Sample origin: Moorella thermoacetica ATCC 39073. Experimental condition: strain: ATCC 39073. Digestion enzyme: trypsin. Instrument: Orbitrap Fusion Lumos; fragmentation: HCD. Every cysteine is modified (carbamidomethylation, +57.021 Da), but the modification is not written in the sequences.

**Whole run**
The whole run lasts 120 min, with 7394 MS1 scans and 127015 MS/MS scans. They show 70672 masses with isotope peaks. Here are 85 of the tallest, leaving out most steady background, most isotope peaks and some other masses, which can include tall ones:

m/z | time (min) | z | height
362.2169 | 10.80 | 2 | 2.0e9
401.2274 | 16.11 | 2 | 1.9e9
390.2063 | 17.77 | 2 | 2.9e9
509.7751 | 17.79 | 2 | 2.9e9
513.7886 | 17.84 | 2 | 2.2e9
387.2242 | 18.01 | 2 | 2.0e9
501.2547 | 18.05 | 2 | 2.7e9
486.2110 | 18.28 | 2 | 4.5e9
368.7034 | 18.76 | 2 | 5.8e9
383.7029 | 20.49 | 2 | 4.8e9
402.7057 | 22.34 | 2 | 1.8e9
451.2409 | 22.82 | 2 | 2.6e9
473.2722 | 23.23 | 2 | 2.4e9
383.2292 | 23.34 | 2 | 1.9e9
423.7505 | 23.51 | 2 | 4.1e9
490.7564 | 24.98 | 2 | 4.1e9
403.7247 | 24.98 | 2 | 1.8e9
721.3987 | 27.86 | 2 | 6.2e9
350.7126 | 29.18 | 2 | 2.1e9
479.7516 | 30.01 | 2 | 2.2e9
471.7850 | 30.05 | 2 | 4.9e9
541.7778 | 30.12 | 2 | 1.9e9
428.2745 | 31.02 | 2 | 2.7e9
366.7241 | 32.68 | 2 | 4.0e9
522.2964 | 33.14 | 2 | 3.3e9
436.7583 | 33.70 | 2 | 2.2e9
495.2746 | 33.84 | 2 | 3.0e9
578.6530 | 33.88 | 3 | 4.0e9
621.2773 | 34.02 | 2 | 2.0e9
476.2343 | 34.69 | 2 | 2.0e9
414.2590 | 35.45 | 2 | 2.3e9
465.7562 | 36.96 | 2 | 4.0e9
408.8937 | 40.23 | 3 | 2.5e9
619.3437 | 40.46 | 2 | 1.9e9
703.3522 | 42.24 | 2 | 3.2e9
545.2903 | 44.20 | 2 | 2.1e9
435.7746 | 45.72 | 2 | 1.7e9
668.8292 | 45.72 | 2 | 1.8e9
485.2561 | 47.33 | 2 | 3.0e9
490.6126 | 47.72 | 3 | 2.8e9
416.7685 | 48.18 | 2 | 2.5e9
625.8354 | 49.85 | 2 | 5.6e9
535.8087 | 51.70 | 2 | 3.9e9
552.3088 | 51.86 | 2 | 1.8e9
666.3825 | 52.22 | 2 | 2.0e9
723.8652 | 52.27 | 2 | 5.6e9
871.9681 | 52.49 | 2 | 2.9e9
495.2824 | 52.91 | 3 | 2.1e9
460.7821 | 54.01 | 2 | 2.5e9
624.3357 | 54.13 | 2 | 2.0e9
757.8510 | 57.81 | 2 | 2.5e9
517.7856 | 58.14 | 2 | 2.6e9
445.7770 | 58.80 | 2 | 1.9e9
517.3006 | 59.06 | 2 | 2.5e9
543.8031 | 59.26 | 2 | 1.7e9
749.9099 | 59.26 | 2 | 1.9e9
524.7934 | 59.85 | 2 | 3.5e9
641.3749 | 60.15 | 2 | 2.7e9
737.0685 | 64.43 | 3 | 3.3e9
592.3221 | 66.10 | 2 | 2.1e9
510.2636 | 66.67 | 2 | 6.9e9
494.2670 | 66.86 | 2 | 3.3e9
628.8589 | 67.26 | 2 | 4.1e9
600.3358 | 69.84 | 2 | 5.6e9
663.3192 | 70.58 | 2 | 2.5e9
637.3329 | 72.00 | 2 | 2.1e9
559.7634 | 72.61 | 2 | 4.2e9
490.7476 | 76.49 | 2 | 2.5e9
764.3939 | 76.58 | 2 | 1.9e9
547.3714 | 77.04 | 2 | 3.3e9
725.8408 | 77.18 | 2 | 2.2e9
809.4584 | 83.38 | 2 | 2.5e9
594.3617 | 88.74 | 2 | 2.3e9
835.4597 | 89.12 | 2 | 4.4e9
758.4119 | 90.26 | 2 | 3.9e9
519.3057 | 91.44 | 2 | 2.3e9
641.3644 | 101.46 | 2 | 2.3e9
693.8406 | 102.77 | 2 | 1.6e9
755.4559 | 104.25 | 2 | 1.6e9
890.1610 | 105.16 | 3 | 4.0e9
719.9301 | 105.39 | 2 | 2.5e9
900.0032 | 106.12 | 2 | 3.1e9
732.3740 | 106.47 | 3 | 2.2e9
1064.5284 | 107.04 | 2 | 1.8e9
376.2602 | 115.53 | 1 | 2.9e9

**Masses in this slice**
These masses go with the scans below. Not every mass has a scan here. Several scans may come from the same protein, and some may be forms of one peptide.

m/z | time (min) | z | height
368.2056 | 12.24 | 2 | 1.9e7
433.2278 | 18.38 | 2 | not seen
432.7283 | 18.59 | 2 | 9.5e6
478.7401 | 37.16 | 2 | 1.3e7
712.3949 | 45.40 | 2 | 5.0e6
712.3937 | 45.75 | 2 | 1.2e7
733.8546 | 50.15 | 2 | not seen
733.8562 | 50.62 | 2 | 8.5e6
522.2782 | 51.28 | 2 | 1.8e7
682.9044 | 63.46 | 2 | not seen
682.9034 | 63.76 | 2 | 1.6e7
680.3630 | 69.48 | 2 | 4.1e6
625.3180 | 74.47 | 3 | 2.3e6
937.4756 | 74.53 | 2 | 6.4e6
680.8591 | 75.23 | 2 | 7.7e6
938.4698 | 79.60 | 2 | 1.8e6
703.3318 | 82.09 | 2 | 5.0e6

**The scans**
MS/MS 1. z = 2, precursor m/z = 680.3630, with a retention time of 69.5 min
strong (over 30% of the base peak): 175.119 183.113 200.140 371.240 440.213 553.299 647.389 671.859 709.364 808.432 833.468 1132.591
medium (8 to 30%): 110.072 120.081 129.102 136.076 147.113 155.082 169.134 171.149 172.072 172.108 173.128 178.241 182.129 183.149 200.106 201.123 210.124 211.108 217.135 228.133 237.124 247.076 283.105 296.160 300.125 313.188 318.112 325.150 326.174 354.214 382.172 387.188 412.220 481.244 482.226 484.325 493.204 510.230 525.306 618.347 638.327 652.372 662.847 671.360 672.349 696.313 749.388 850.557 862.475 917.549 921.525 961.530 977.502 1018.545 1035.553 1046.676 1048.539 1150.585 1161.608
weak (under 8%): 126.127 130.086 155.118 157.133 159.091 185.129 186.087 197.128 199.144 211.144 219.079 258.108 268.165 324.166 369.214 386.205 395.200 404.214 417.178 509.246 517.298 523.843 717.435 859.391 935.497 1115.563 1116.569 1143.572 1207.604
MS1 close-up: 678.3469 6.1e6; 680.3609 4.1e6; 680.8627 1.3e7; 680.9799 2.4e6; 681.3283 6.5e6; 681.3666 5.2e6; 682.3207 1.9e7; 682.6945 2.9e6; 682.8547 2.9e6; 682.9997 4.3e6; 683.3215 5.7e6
Peak identities:
175.12: y1
371.24: y3
484.33: y4
647.39: y5
833.47: y6
961.53: y7
1018.55: y8
1132.59: y9
228.13: b2
354.21: y3-NH3
1115.56: y9-NH3
210.12: b2-H2O
211.11: b2-NH3
324.17: b3-H2O
325.15: b3-NH3
382.17: b4-NH3
509.25: b5-H2O
510.23: b5-NH3
696.31: b6-NH3
200.14: a2
671.36: precursor-H2O(2+)
169.13: PV-CO internal
172.07: NG internal
183.15: IP-CO internal
186.09: GQ internal
197.13: PV internal
211.14: IP internal
136.08: imm. Y
159.09: imm. W
1116.57: y9-NH3 13C
Putative peptide: QVNGQWYIPVR (0.99)
Protein: Metallophosphoesterase (Moth_1160, Q2RJB5)

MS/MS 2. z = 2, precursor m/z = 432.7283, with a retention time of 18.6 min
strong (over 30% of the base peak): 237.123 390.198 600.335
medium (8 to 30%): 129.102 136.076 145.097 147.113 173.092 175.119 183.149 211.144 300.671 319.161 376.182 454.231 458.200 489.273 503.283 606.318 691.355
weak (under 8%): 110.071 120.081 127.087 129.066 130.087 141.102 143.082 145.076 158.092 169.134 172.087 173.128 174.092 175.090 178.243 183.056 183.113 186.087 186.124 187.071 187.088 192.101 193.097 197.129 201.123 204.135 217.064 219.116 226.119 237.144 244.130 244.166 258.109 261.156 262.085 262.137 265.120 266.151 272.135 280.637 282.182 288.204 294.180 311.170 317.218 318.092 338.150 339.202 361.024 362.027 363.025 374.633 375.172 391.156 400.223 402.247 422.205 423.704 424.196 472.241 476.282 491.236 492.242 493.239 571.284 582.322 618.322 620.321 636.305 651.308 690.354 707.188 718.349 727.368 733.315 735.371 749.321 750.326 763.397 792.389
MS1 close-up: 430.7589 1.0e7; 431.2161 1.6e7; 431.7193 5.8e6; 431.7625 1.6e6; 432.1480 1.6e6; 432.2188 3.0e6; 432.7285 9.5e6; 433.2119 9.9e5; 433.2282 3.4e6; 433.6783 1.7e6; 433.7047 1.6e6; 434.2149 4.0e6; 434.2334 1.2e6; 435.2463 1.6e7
Peak identities:
147.11: y1
262.14: y2
319.16: y3
390.20: y4
503.28: y5
600.34: y6
300.67: y6(2+)
763.40: y7
265.12: b2
129.10: y1-H2O
130.09: y1-NH3
244.13: y2-H2O
187.09: y4-NH3(2+)
582.32: y6-H2O
237.12: a2
129.07: AG internal
183.15: PI-CO internal
211.14: PI internal
282.18: PIA internal
339.20: PIAG internal
454.23: PIAGD internal
136.08: imm. Y
Putative peptide: TYPIAGDK (0.99)
Protein: Metallophosphoesterase (Moth_1160, Q2RJB5)

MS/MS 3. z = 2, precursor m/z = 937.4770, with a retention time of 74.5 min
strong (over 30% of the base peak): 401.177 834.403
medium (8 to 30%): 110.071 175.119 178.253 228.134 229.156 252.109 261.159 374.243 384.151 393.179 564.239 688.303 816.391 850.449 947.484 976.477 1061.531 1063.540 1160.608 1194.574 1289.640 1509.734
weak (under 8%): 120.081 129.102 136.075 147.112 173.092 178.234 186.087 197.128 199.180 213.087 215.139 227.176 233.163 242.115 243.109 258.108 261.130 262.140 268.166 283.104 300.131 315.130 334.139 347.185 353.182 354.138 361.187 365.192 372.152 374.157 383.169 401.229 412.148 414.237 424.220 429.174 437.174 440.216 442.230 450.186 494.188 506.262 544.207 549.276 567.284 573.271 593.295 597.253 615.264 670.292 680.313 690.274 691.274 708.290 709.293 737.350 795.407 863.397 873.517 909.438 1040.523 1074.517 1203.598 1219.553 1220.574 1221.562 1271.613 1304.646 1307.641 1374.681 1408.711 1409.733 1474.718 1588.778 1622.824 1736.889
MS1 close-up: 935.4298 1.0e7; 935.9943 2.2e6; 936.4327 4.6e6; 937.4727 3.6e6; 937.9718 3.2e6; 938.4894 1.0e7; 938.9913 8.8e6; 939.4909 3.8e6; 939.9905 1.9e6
Peak identities:
147.11: y1
262.14: y2
393.18: y3
506.26: y4
593.30: y5
737.35: y7
834.40: y8
947.48: y9
1061.53: y10
1160.61: y11
1289.64: y12
1474.72: y14
1588.78: y15
173.09: b2
1040.52: b10
129.10: y1-H2O
816.39: y8-H2O
1271.61: y12-H2O
268.17: b3-H2O
440.22: b5-NH3
567.28: b6-H2O
795.41: b8-H2O
909.44: b9-H2O
242.12: PGS internal
300.13: NGQ internal
315.13: GQE internal
429.17: NGQE internal
442.23: PGSSL internal
573.27: PGSSLM internal
Putative peptide: ATINGQEVNLPGSSLMDK (0.90)
Protein: Metallophosphoesterase (Moth_1160, Q2RJB5)

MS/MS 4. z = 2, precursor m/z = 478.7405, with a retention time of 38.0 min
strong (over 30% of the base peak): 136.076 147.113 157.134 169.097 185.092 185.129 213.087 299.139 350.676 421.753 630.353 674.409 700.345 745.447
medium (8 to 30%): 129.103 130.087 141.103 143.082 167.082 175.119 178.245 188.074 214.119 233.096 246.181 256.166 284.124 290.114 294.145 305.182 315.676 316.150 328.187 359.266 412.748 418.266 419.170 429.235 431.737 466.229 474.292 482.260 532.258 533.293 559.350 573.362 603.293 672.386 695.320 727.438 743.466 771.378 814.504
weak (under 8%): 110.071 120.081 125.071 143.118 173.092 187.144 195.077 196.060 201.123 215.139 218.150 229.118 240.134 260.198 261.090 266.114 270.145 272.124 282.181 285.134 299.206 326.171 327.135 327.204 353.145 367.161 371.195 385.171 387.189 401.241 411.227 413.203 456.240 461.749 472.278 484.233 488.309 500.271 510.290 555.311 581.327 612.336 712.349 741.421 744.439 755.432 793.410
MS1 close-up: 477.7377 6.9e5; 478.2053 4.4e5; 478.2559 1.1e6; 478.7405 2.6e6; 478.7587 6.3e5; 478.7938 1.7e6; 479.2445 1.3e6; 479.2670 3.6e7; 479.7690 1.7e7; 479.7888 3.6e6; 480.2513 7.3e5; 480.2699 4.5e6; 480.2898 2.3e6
Peak identities:
147.11: y1
218.15: y2
305.18: y3
418.27: y4
533.29: y5
630.35: y6
315.68: y6(2+)
793.41: y7
327.14: b2
129.10: y1-H2O
130.09: y1-NH3
201.12: y2-NH3
401.24: y4-NH3
612.34: y6-H2O
299.14: a2
316.15: DLS internal
326.17: PDL internal
387.19: DLSA internal
413.20: PDLS internal
136.08: imm. Y
Putative peptide: YYPDLSAK (0.99)
Protein: Metallophosphoesterase (Moth_1160, Q2RJB5)
Likely co-fragmented peptide: DPATVDLVK/2 at m/z 479.27, with b2 213.09, y2 246.18, b3 284.12, y3 359.27, b4 385.17, y4 474.29, y5 573.36, y6 674.41, b7 712.35, y7 745.45

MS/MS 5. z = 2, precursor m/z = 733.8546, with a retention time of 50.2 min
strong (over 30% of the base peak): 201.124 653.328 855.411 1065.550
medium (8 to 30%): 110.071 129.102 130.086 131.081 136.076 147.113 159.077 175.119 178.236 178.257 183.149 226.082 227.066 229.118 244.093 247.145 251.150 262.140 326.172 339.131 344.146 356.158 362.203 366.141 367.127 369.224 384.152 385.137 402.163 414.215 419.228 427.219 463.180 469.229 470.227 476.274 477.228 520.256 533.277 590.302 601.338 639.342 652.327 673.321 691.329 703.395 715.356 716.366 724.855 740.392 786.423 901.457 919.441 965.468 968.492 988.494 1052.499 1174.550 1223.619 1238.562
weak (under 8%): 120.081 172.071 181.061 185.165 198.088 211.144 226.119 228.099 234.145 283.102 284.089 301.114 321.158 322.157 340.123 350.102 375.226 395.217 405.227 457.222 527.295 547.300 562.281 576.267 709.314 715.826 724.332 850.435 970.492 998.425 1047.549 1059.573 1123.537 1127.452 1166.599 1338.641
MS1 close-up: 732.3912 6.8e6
Peak identities:
147.11: y1
262.14: y2
375.23: y3
476.27: y4
639.34: y5
740.39: y6
855.41: y7
968.49: y8
1065.55: y9
533.28: y9(2+)
1166.60: y10
1223.62: y11
1338.64: y12
244.09: b2
301.11: b3
402.16: b4
129.10: y1-H2O
130.09: y1-NH3
1047.55: y9-H2O
226.08: b2-H2O
227.07: b2-NH3
283.10: b3-H2O
284.09: b3-NH3
384.15: b4-H2O
385.14: b4-NH3
709.31: b7-H2O
724.86: precursor-H2O(2+)
326.17: PID internal
427.22: TPID internal
691.33: PIDTYT internal
136.08: imm. Y
Putative peptide: QDGTPIDTYTIDK (0.99)
Protein: Metallophosphoesterase (Moth_1160, Q2RJB5)
Likely co-fragmented peptide: DLDASDM[Oxidation]LIDGASK/2 at m/z 733.84, with b2 229.12, y2 234.15, b3 344.15, y4 362.20, y5 477.23, y8 850.44, y9 965.47, y10 1052.50, y11 1123.54, y12 1238.56

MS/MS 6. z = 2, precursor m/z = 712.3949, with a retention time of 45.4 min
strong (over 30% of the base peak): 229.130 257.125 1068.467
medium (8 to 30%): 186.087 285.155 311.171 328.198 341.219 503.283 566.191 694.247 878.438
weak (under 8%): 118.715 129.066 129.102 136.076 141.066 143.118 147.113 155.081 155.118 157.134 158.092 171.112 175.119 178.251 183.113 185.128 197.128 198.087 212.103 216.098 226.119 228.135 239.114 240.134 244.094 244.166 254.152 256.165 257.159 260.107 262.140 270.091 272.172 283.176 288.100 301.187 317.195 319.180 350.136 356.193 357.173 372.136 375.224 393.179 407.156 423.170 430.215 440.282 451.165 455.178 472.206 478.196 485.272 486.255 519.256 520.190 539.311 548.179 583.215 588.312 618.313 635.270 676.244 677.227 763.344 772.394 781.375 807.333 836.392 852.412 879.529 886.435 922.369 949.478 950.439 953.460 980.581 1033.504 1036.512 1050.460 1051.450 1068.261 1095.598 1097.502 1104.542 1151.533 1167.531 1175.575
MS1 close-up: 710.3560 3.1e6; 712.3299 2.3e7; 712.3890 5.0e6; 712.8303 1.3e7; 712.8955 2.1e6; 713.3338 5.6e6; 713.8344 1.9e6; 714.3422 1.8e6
Peak identities:
147.11: y1
244.17: y2
341.22: y3
879.53: y8
980.58: y9
1095.60: y10
216.10: b3
129.10: y1-H2O
141.07: b2-H2O
198.09: b3-H2O
311.17: b4-H2O
953.46: b10-NH3
Putative peptide: ASGLDTPQTVIPPK (0.60); or ASGLDTPQTIVPPK (0.15); or something unlisted (0.25)

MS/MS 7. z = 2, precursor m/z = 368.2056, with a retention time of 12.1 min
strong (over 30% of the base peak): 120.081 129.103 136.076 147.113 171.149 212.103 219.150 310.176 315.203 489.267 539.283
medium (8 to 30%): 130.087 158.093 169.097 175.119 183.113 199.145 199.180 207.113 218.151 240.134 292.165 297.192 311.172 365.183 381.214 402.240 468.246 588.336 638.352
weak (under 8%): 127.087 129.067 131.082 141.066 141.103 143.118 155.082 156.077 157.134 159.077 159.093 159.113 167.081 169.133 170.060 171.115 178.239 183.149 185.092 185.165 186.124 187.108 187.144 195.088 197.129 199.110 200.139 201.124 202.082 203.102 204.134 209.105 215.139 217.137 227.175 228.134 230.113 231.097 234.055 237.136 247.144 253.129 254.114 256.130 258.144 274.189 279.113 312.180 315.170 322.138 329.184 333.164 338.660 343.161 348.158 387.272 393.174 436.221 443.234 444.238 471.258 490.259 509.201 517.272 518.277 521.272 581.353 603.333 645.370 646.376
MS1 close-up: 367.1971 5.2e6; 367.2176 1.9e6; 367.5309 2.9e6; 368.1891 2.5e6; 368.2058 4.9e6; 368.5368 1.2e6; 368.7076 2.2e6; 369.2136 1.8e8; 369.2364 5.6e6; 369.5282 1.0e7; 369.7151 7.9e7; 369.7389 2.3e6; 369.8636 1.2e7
Peak identities:
147.11: y1
218.15: y2
315.20: y3
489.27: y5
588.34: y6
247.14: b2
129.10: y1-H2O
130.09: y1-NH3
200.14: y2-H2O
201.12: y2-NH3
297.19: y3-H2O
471.26: y5-H2O
219.15: a2
256.13: SPA internal
343.16: SSPA internal
120.08: imm. F
Putative peptide: FVSSPAK (0.99)
Protein: Metallophosphoesterase (Moth_1160, Q2RJB5)

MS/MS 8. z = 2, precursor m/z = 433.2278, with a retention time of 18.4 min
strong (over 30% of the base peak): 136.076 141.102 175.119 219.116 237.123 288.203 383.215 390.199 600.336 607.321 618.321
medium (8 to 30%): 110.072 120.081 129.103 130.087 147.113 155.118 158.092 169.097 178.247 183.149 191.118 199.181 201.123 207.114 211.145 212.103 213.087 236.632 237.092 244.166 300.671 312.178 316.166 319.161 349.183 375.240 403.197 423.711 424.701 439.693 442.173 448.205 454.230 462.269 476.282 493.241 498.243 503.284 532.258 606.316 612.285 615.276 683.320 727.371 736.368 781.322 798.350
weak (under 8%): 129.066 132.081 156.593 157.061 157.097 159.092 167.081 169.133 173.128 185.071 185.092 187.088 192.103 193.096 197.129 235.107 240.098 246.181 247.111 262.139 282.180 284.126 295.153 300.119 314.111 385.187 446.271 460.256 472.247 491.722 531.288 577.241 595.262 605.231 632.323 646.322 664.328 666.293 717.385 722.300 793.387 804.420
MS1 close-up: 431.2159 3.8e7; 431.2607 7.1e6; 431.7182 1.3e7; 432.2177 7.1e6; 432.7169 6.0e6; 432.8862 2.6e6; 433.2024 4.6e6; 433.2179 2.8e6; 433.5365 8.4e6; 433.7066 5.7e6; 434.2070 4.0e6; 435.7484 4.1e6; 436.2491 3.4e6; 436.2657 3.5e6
Peak identities:
147.11: y1
262.14: y2
319.16: y3
390.20: y4
503.28: y5
600.34: y6
300.67: y6(2+)
129.10: y1-H2O
130.09: y1-NH3
187.09: y4-NH3(2+)
247.11: b2-H2O
237.12: a2
282.18: PIA internal
454.23: PIAGD internal
136.08: imm. Y
Putative peptide: TYPIAGDK at M+1 (0.99)
Protein: Metallophosphoesterase (Moth_1160, Q2RJB5)

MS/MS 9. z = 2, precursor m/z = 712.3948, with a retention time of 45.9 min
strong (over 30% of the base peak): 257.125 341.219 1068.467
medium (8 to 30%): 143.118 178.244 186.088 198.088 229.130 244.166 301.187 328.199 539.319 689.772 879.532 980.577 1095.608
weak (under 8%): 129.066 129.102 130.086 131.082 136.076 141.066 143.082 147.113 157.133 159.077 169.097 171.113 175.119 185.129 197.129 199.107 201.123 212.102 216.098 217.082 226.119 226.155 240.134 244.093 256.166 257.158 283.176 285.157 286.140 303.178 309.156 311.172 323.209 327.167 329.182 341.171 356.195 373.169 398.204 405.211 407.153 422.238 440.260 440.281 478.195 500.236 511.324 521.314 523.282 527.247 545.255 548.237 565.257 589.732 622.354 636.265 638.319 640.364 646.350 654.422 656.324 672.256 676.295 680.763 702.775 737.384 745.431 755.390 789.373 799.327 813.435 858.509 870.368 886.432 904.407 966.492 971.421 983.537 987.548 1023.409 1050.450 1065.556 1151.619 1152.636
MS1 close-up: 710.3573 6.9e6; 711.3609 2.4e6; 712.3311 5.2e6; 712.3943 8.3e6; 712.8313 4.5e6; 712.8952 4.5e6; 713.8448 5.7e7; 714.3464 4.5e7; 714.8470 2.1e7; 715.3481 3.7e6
Peak identities:
147.11: y1
244.17: y2
341.22: y3
654.42: y6
879.53: y8
980.58: y9
1095.61: y10
159.08: b2
216.10: b3
329.18: b4
545.26: b6
129.10: y1-H2O
130.09: y1-NH3
226.16: y2-H2O
323.21: y3-H2O
141.07: b2-H2O
198.09: b3-H2O
311.17: b4-H2O
527.25: b6-H2O
966.49: b10-H2O
1065.56: b11-H2O
131.08: a2
301.19: a4
286.14: GLD internal
309.16: TPQ-H2O internal
327.17: TPQ internal
373.17: SGLD internal
539.32: PQTIV internal
Putative peptide: ASGLDTPQTIVPPK (0.99)
Protein: Metallophosphoesterase (Moth_1160, Q2RJB5)

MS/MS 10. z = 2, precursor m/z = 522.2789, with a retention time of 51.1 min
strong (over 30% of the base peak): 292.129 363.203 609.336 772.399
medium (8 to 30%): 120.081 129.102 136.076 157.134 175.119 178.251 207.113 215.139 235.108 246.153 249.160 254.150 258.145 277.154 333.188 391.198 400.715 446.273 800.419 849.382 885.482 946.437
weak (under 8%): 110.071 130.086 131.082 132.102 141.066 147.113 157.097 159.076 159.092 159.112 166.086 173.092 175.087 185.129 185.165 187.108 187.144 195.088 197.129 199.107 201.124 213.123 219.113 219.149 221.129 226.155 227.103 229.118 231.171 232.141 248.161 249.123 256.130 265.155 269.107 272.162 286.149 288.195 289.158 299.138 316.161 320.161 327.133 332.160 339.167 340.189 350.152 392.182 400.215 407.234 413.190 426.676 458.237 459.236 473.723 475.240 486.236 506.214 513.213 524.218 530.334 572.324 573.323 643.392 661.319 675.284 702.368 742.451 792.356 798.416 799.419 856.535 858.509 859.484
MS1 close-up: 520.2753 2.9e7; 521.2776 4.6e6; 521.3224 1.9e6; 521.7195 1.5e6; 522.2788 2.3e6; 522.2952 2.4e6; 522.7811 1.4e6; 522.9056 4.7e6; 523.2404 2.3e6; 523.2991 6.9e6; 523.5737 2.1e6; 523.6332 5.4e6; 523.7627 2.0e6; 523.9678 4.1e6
Peak identities:
175.12: y1
232.14: y2
333.19: y3
446.27: y4
609.34: y5
772.40: y6
885.48: y7
159.08: b2
272.16: b3
316.16: y3-NH3
141.07: b2-H2O
254.15: b3-H2O
131.08: a2
136.08: imm. Y
Putative peptide: GTIYYLTGR (0.99)
Protein: Metallophosphoesterase (Moth_1160, Q2RJB5)
Likely co-fragmented peptide: GHNSQPPGMWWNR/3 at m/z 522.90, with b2 195.09, y3 475.24, b5 524.22, y4 661.32, y5 792.36, y6 849.38, y7 946.44

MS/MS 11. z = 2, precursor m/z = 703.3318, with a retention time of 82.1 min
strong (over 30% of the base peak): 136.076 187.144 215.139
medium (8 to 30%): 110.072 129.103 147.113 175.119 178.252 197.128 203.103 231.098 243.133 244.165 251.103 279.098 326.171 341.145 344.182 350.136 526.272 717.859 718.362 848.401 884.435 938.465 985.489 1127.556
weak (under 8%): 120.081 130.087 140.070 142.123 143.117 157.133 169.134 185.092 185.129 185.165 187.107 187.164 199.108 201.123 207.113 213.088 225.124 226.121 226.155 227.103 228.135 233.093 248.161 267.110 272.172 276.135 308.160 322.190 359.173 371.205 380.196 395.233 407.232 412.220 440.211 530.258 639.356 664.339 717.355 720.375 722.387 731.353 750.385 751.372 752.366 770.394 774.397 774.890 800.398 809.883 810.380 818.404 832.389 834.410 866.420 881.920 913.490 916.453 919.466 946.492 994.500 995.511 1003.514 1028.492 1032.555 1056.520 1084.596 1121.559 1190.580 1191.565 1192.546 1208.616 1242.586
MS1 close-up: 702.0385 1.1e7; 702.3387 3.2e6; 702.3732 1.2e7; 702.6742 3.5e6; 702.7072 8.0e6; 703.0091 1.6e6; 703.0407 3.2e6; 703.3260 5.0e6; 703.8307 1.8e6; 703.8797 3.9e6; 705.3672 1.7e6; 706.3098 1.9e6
Peak identities:
147.11: y1
248.16: y2
395.23: y3
526.27: y4
639.36: y5
770.39: y6
884.44: y7
985.49: y8
1056.52: y9
1127.56: y10
1242.59: y11
279.10: b2
350.14: b3
129.10: y1-H2O
130.09: y1-NH3
866.42: y7-H2O
251.10: a2
359.17: NML internal
120.08: imm. F
136.08: imm. Y
Putative peptide: YDAATNMLMFTK (0.99)
Protein: Metallophosphoesterase (Moth_1160, Q2RJB5)
Likely co-fragmented peptide: AGFVIAQVTVMDR/2 at m/z 703.88, with y1 175.12, b3 276.14, y6 720.38, y8 919.47, y9 1032.56

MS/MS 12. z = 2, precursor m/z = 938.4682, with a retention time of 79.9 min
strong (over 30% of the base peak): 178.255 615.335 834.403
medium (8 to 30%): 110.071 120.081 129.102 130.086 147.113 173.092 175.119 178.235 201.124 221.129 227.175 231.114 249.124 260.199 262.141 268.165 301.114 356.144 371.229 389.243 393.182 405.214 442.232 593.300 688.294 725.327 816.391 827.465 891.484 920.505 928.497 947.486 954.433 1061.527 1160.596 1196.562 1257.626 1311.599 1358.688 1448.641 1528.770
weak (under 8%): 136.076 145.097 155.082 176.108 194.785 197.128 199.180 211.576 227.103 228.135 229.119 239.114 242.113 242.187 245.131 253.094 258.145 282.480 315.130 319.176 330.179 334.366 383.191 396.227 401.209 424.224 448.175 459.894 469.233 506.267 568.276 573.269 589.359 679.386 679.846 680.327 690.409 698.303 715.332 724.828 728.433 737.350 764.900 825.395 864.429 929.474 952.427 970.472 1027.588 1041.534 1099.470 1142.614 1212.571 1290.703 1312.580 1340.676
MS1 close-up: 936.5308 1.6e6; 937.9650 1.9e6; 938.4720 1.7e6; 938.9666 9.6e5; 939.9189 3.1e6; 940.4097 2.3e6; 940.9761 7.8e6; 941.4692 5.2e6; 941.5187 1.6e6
Peak identities:
147.11: y1
262.14: y2
393.18: y3
506.27: y4
593.30: y5
680.33: y6
737.35: y7
834.40: y8
947.49: y9
1061.53: y10
1160.60: y11
173.09: b2
401.21: b4
715.33: b7
1041.53: b10
129.10: y1-H2O
130.09: y1-NH3
816.39: y8-H2O
929.47: y9-H2O
155.08: b2-H2O
268.17: b3-H2O
383.19: b4-H2O
568.28: b6-H2O
698.30: b7-NH3
145.10: a2
242.11: PGS internal
301.11: N[Deamidated]GQ internal
315.13: GQE internal
442.23: PGSSL internal
573.27: PGSSLM internal
Putative peptide: ATIN[Deamidated]GQEVNLPGSSLMDK at M+1 (0.90)
Protein: Metallophosphoesterase (Moth_1160, Q2RJB5)

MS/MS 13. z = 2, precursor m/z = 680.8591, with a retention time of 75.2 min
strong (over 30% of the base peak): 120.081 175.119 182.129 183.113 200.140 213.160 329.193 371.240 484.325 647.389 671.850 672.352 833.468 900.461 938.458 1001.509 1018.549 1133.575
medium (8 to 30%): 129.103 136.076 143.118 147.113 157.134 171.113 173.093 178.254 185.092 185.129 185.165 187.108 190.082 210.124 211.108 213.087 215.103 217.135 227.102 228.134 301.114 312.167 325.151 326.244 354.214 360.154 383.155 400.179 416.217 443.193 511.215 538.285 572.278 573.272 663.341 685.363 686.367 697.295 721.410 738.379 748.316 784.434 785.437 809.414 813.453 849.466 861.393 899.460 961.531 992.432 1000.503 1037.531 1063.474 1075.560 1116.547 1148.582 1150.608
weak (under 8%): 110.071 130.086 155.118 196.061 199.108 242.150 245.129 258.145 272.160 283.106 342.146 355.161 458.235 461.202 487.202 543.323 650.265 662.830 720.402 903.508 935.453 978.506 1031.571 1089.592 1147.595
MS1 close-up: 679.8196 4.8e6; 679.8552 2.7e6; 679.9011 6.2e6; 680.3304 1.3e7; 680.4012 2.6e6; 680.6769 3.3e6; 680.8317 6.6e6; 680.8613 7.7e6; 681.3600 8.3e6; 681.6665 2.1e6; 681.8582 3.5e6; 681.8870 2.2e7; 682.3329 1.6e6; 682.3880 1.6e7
Relative to scan 1, the neutral mass is about 0.99 Da heavier. Shared peaks include that scan's b2, y1, y3, y4, y5, y6, y7 and y8. Shifted by that mass: that scan's y9 to 1133.58.
Peak identities:
175.12: y1
371.24: y3
484.33: y4
647.39: y5
833.47: y6
961.53: y7
1018.55: y8
1133.58: y9
228.13: b2
400.18: b4
354.21: y3-NH3
1116.55: y9-NH3
210.12: b2-H2O
211.11: b2-NH3
325.15: b3-H2O
383.16: b4-NH3
511.22: b5-NH3
697.30: b6-NH3
200.14: a2
671.85: precursor-H2O(2+)
187.11: VN[Deamidated]-CO internal
215.10: VN[Deamidated] internal
301.11: N[Deamidated]GQ internal
136.08: imm. Y
672.35: precursor-H2O(2+) 13C
Putative peptide: QVN[Deamidated]GQWYIPVR (0.90)
Protein: Metallophosphoesterase (Moth_1160, Q2RJB5)

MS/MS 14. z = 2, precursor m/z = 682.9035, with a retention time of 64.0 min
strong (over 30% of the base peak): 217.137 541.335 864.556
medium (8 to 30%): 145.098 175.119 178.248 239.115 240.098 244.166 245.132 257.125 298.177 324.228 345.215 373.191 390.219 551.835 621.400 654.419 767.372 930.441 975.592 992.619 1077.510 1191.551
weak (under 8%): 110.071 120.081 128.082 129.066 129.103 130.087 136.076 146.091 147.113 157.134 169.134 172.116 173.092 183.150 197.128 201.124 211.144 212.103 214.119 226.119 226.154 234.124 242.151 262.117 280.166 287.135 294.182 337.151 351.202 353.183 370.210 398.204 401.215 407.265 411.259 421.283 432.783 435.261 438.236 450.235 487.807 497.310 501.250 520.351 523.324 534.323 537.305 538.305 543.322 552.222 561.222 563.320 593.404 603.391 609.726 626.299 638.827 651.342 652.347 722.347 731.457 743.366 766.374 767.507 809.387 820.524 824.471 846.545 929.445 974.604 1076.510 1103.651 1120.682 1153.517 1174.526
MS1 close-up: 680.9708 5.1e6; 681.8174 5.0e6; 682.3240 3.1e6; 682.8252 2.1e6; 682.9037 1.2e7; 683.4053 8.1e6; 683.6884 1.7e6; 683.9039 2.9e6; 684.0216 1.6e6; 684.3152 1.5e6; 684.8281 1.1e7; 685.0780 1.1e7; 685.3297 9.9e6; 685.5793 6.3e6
Peak identities:
147.11: y1
244.17: y2
345.22: y3
541.34: y5
654.42: y6
767.51: y7
864.56: y8
432.78: y8(2+)
992.62: y9
1120.68: y10
245.13: b2
373.19: b3
501.25: b4
824.47: b7
129.10: y1-H2O
130.09: y1-NH3
226.15: y2-H2O
523.32: y5-H2O
846.55: y8-H2O
974.60: y9-H2O
975.59: y9-NH3
487.81: y9-H2O(2+)
1103.65: y10-NH3
551.84: y10-H2O(2+)
217.14: a2
169.13: PV-CO internal
183.15: PL-CO internal
197.13: PV internal
201.12: VT internal
211.14: PL internal
226.12: QP internal
242.15: LQ internal
257.13: QQ internal
280.17: PVT-H2O internal
298.18: PVT internal
324.23: PLL internal
370.21: LQQ internal
411.26: LPVT internal
421.28: PLLP internal
520.35: PLLPV internal
621.40: PLLPVT internal
Putative peptide: MLQQPLLPVTPK (0.99)
Protein: Metallophosphoesterase (Moth_1160, Q2RJB5)

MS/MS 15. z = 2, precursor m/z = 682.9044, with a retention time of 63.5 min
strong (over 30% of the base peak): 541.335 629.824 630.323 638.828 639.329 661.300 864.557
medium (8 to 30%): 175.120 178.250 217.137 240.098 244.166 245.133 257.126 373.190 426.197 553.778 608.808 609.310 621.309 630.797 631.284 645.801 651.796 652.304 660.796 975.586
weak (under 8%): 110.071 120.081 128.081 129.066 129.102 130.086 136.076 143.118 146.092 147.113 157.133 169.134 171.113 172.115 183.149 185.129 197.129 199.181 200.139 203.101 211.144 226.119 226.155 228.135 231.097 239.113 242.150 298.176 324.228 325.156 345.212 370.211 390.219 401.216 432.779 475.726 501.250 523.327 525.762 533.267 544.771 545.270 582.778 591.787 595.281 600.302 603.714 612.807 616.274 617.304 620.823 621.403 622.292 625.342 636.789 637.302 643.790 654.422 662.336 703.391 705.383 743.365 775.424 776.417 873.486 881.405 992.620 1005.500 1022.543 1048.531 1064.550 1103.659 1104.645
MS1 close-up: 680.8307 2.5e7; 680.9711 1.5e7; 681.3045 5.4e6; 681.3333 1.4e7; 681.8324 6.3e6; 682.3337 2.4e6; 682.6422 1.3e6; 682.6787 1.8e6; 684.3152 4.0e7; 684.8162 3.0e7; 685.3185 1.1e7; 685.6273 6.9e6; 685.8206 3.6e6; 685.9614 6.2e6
Same precursor as scan 14. The peaks in common include scan 14's y1, y2, y3, y5, y6, y8, y8(2+) and y9.
Peak identities:
147.11: y1
244.17: y2
345.21: y3
541.34: y5
654.42: y6
864.56: y8
432.78: y8(2+)
992.62: y9
245.13: b2
373.19: b3
501.25: b4
129.10: y1-H2O
130.09: y1-NH3
226.16: y2-H2O
523.33: y5-H2O
975.59: y9-NH3
1103.66: y10-NH3
217.14: a2
Putative peptide: MLQQPLLPVTPK (0.99)
Protein: Metallophosphoesterase (Moth_1160, Q2RJB5)

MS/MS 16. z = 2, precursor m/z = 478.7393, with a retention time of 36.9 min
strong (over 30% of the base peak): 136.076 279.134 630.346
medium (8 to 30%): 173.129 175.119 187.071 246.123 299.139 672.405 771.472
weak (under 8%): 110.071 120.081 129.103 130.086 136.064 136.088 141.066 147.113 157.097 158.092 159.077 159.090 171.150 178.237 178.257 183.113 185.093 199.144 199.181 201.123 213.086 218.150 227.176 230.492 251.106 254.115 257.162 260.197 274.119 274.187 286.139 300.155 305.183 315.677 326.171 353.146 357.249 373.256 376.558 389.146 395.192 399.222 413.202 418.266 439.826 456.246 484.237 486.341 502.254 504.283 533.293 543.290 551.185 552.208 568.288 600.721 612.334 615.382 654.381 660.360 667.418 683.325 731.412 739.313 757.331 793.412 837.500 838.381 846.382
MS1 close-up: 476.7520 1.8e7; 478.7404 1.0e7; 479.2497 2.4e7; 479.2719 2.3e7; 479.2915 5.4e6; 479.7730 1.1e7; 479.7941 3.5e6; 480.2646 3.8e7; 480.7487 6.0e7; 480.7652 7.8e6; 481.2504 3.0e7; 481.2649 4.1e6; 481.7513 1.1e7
The same precursor as scan 4. The peaks in common include scan 4's y1, y2, y3, y4, y5, y6, y6(2+) and y7.
Peak identities:
147.11: y1
218.15: y2
305.18: y3
418.27: y4
533.29: y5
630.35: y6
315.68: y6(2+)
793.41: y7
129.10: y1-H2O
130.09: y1-NH3
201.12: y2-NH3
612.33: y6-H2O
299.14: a2
326.17: PDL internal
413.20: PDLS internal
136.08: imm. Y
Putative peptide: YYPDLSAK (0.99)
Protein: Metallophosphoesterase (Moth_1160, Q2RJB5)
Likely co-fragmented peptide: GEVGELVVR/2 at m/z 479.27, with y1 175.12, b2 187.07, y2 274.19, b3 286.14, y3 373.26, y4 486.34, y5 615.38, y6 672.41, y7 771.47

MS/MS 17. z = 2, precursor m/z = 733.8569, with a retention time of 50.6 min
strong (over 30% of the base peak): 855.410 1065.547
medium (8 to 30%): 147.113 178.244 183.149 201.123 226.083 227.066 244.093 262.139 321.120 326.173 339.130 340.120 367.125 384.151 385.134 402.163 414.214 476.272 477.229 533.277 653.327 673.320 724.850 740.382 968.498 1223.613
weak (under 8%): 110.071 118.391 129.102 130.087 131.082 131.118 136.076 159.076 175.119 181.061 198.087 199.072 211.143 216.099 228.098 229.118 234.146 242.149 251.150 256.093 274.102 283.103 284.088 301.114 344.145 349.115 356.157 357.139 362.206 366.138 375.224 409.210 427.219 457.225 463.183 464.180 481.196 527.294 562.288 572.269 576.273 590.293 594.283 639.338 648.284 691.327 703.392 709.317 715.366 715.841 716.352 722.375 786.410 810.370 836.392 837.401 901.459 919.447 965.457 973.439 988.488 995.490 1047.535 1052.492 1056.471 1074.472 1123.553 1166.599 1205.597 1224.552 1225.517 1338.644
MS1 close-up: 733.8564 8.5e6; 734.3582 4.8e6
The same precursor as scan 5 and at about the same time. Recurring here: that scan's y6, y7, y8, y9, y9(2+), y10, y11 and y12.
Peak identities:
147.11: y1
262.14: y2
375.22: y3
476.27: y4
639.34: y5
740.38: y6
855.41: y7
968.50: y8
1065.55: y9
533.28: y9(2+)
1166.60: y10
1223.61: y11
1338.64: y12
244.09: b2
301.11: b3
402.16: b4
129.10: y1-H2O
130.09: y1-NH3
722.38: y6-H2O
837.40: y7-H2O
1047.54: y9-H2O
1205.60: y11-H2O
226.08: b2-H2O
227.07: b2-NH3
283.10: b3-H2O
284.09: b3-NH3
384.15: b4-H2O
385.13: b4-NH3
594.28: b6-H2O
709.32: b7-H2O
810.37: b8-H2O
1074.47: b10-H2O
216.10: a2
724.85: precursor-H2O(2+)
131.08: GT-CO internal
159.08: GT internal
183.15: PI-CO internal
201.12: ID-CO internal
211.14: PI internal
229.12: ID internal
256.09: DGT-H2O internal
274.10: DGT internal
326.17: PID internal
427.22: TPID internal
481.20: DTYT internal
691.33: PIDTYT internal
136.08: imm. Y
Putative peptide: QDGTPIDTYTIDK (0.99)
Protein: Metallophosphoesterase (Moth_1160, Q2RJB5)

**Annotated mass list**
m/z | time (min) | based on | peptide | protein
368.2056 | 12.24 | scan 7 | FVSSPAK | Metallophosphoesterase (Q2RJB5)
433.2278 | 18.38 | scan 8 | TYPIAGDK at M+1 | Metallophosphoesterase (Q2RJB5)
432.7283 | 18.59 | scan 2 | TYPIAGDK | Metallophosphoesterase (Q2RJB5)
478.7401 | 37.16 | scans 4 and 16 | YYPDLSAK | Metallophosphoesterase (Q2RJB5)
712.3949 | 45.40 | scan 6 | ASGLDTPQTVIPPK (uncertain) | -
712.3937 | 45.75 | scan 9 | ASGLDTPQTIVPPK | Metallophosphoesterase (Q2RJB5)
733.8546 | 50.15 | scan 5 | QDGTPIDTYTIDK | Metallophosphoesterase (Q2RJB5)
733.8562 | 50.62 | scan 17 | QDGTPIDTYTIDK | Metallophosphoesterase (Q2RJB5)
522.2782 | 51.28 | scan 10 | GTIYYLTGR | Metallophosphoesterase (Q2RJB5)
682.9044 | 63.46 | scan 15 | MLQQPLLPVTPK | Metallophosphoesterase (Q2RJB5)
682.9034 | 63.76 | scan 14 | MLQQPLLPVTPK | Metallophosphoesterase (Q2RJB5)
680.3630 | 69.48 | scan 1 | QVNGQWYIPVR | Metallophosphoesterase (Q2RJB5)
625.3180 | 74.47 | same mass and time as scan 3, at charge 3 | ATINGQEVNLPGSSLMDK | Metallophosphoesterase (Q2RJB5)
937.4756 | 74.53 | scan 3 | ATINGQEVNLPGSSLMDK | Metallophosphoesterase (Q2RJB5)
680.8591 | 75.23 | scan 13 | QVN[Deamidated]GQWYIPVR | Metallophosphoesterase (Q2RJB5)
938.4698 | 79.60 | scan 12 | ATIN[Deamidated]GQEVNLPGSSLMDK at M+1 | Metallophosphoesterase (Q2RJB5)
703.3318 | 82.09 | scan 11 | YDAATNMLMFTK | Metallophosphoesterase (Q2RJB5)

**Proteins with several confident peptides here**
- Scans 1, 2, 3, 4, 5, 7, 8, 9, 10, 11, 12, 13, 14, 15, 16 and 17: 10 peptides of Metallophosphoesterase (Moth_1160, Q2RJB5). These scans cover residues 349-372, 377-384, 416-442, 454-476, 512-529 and 549-560 of its 560 residues.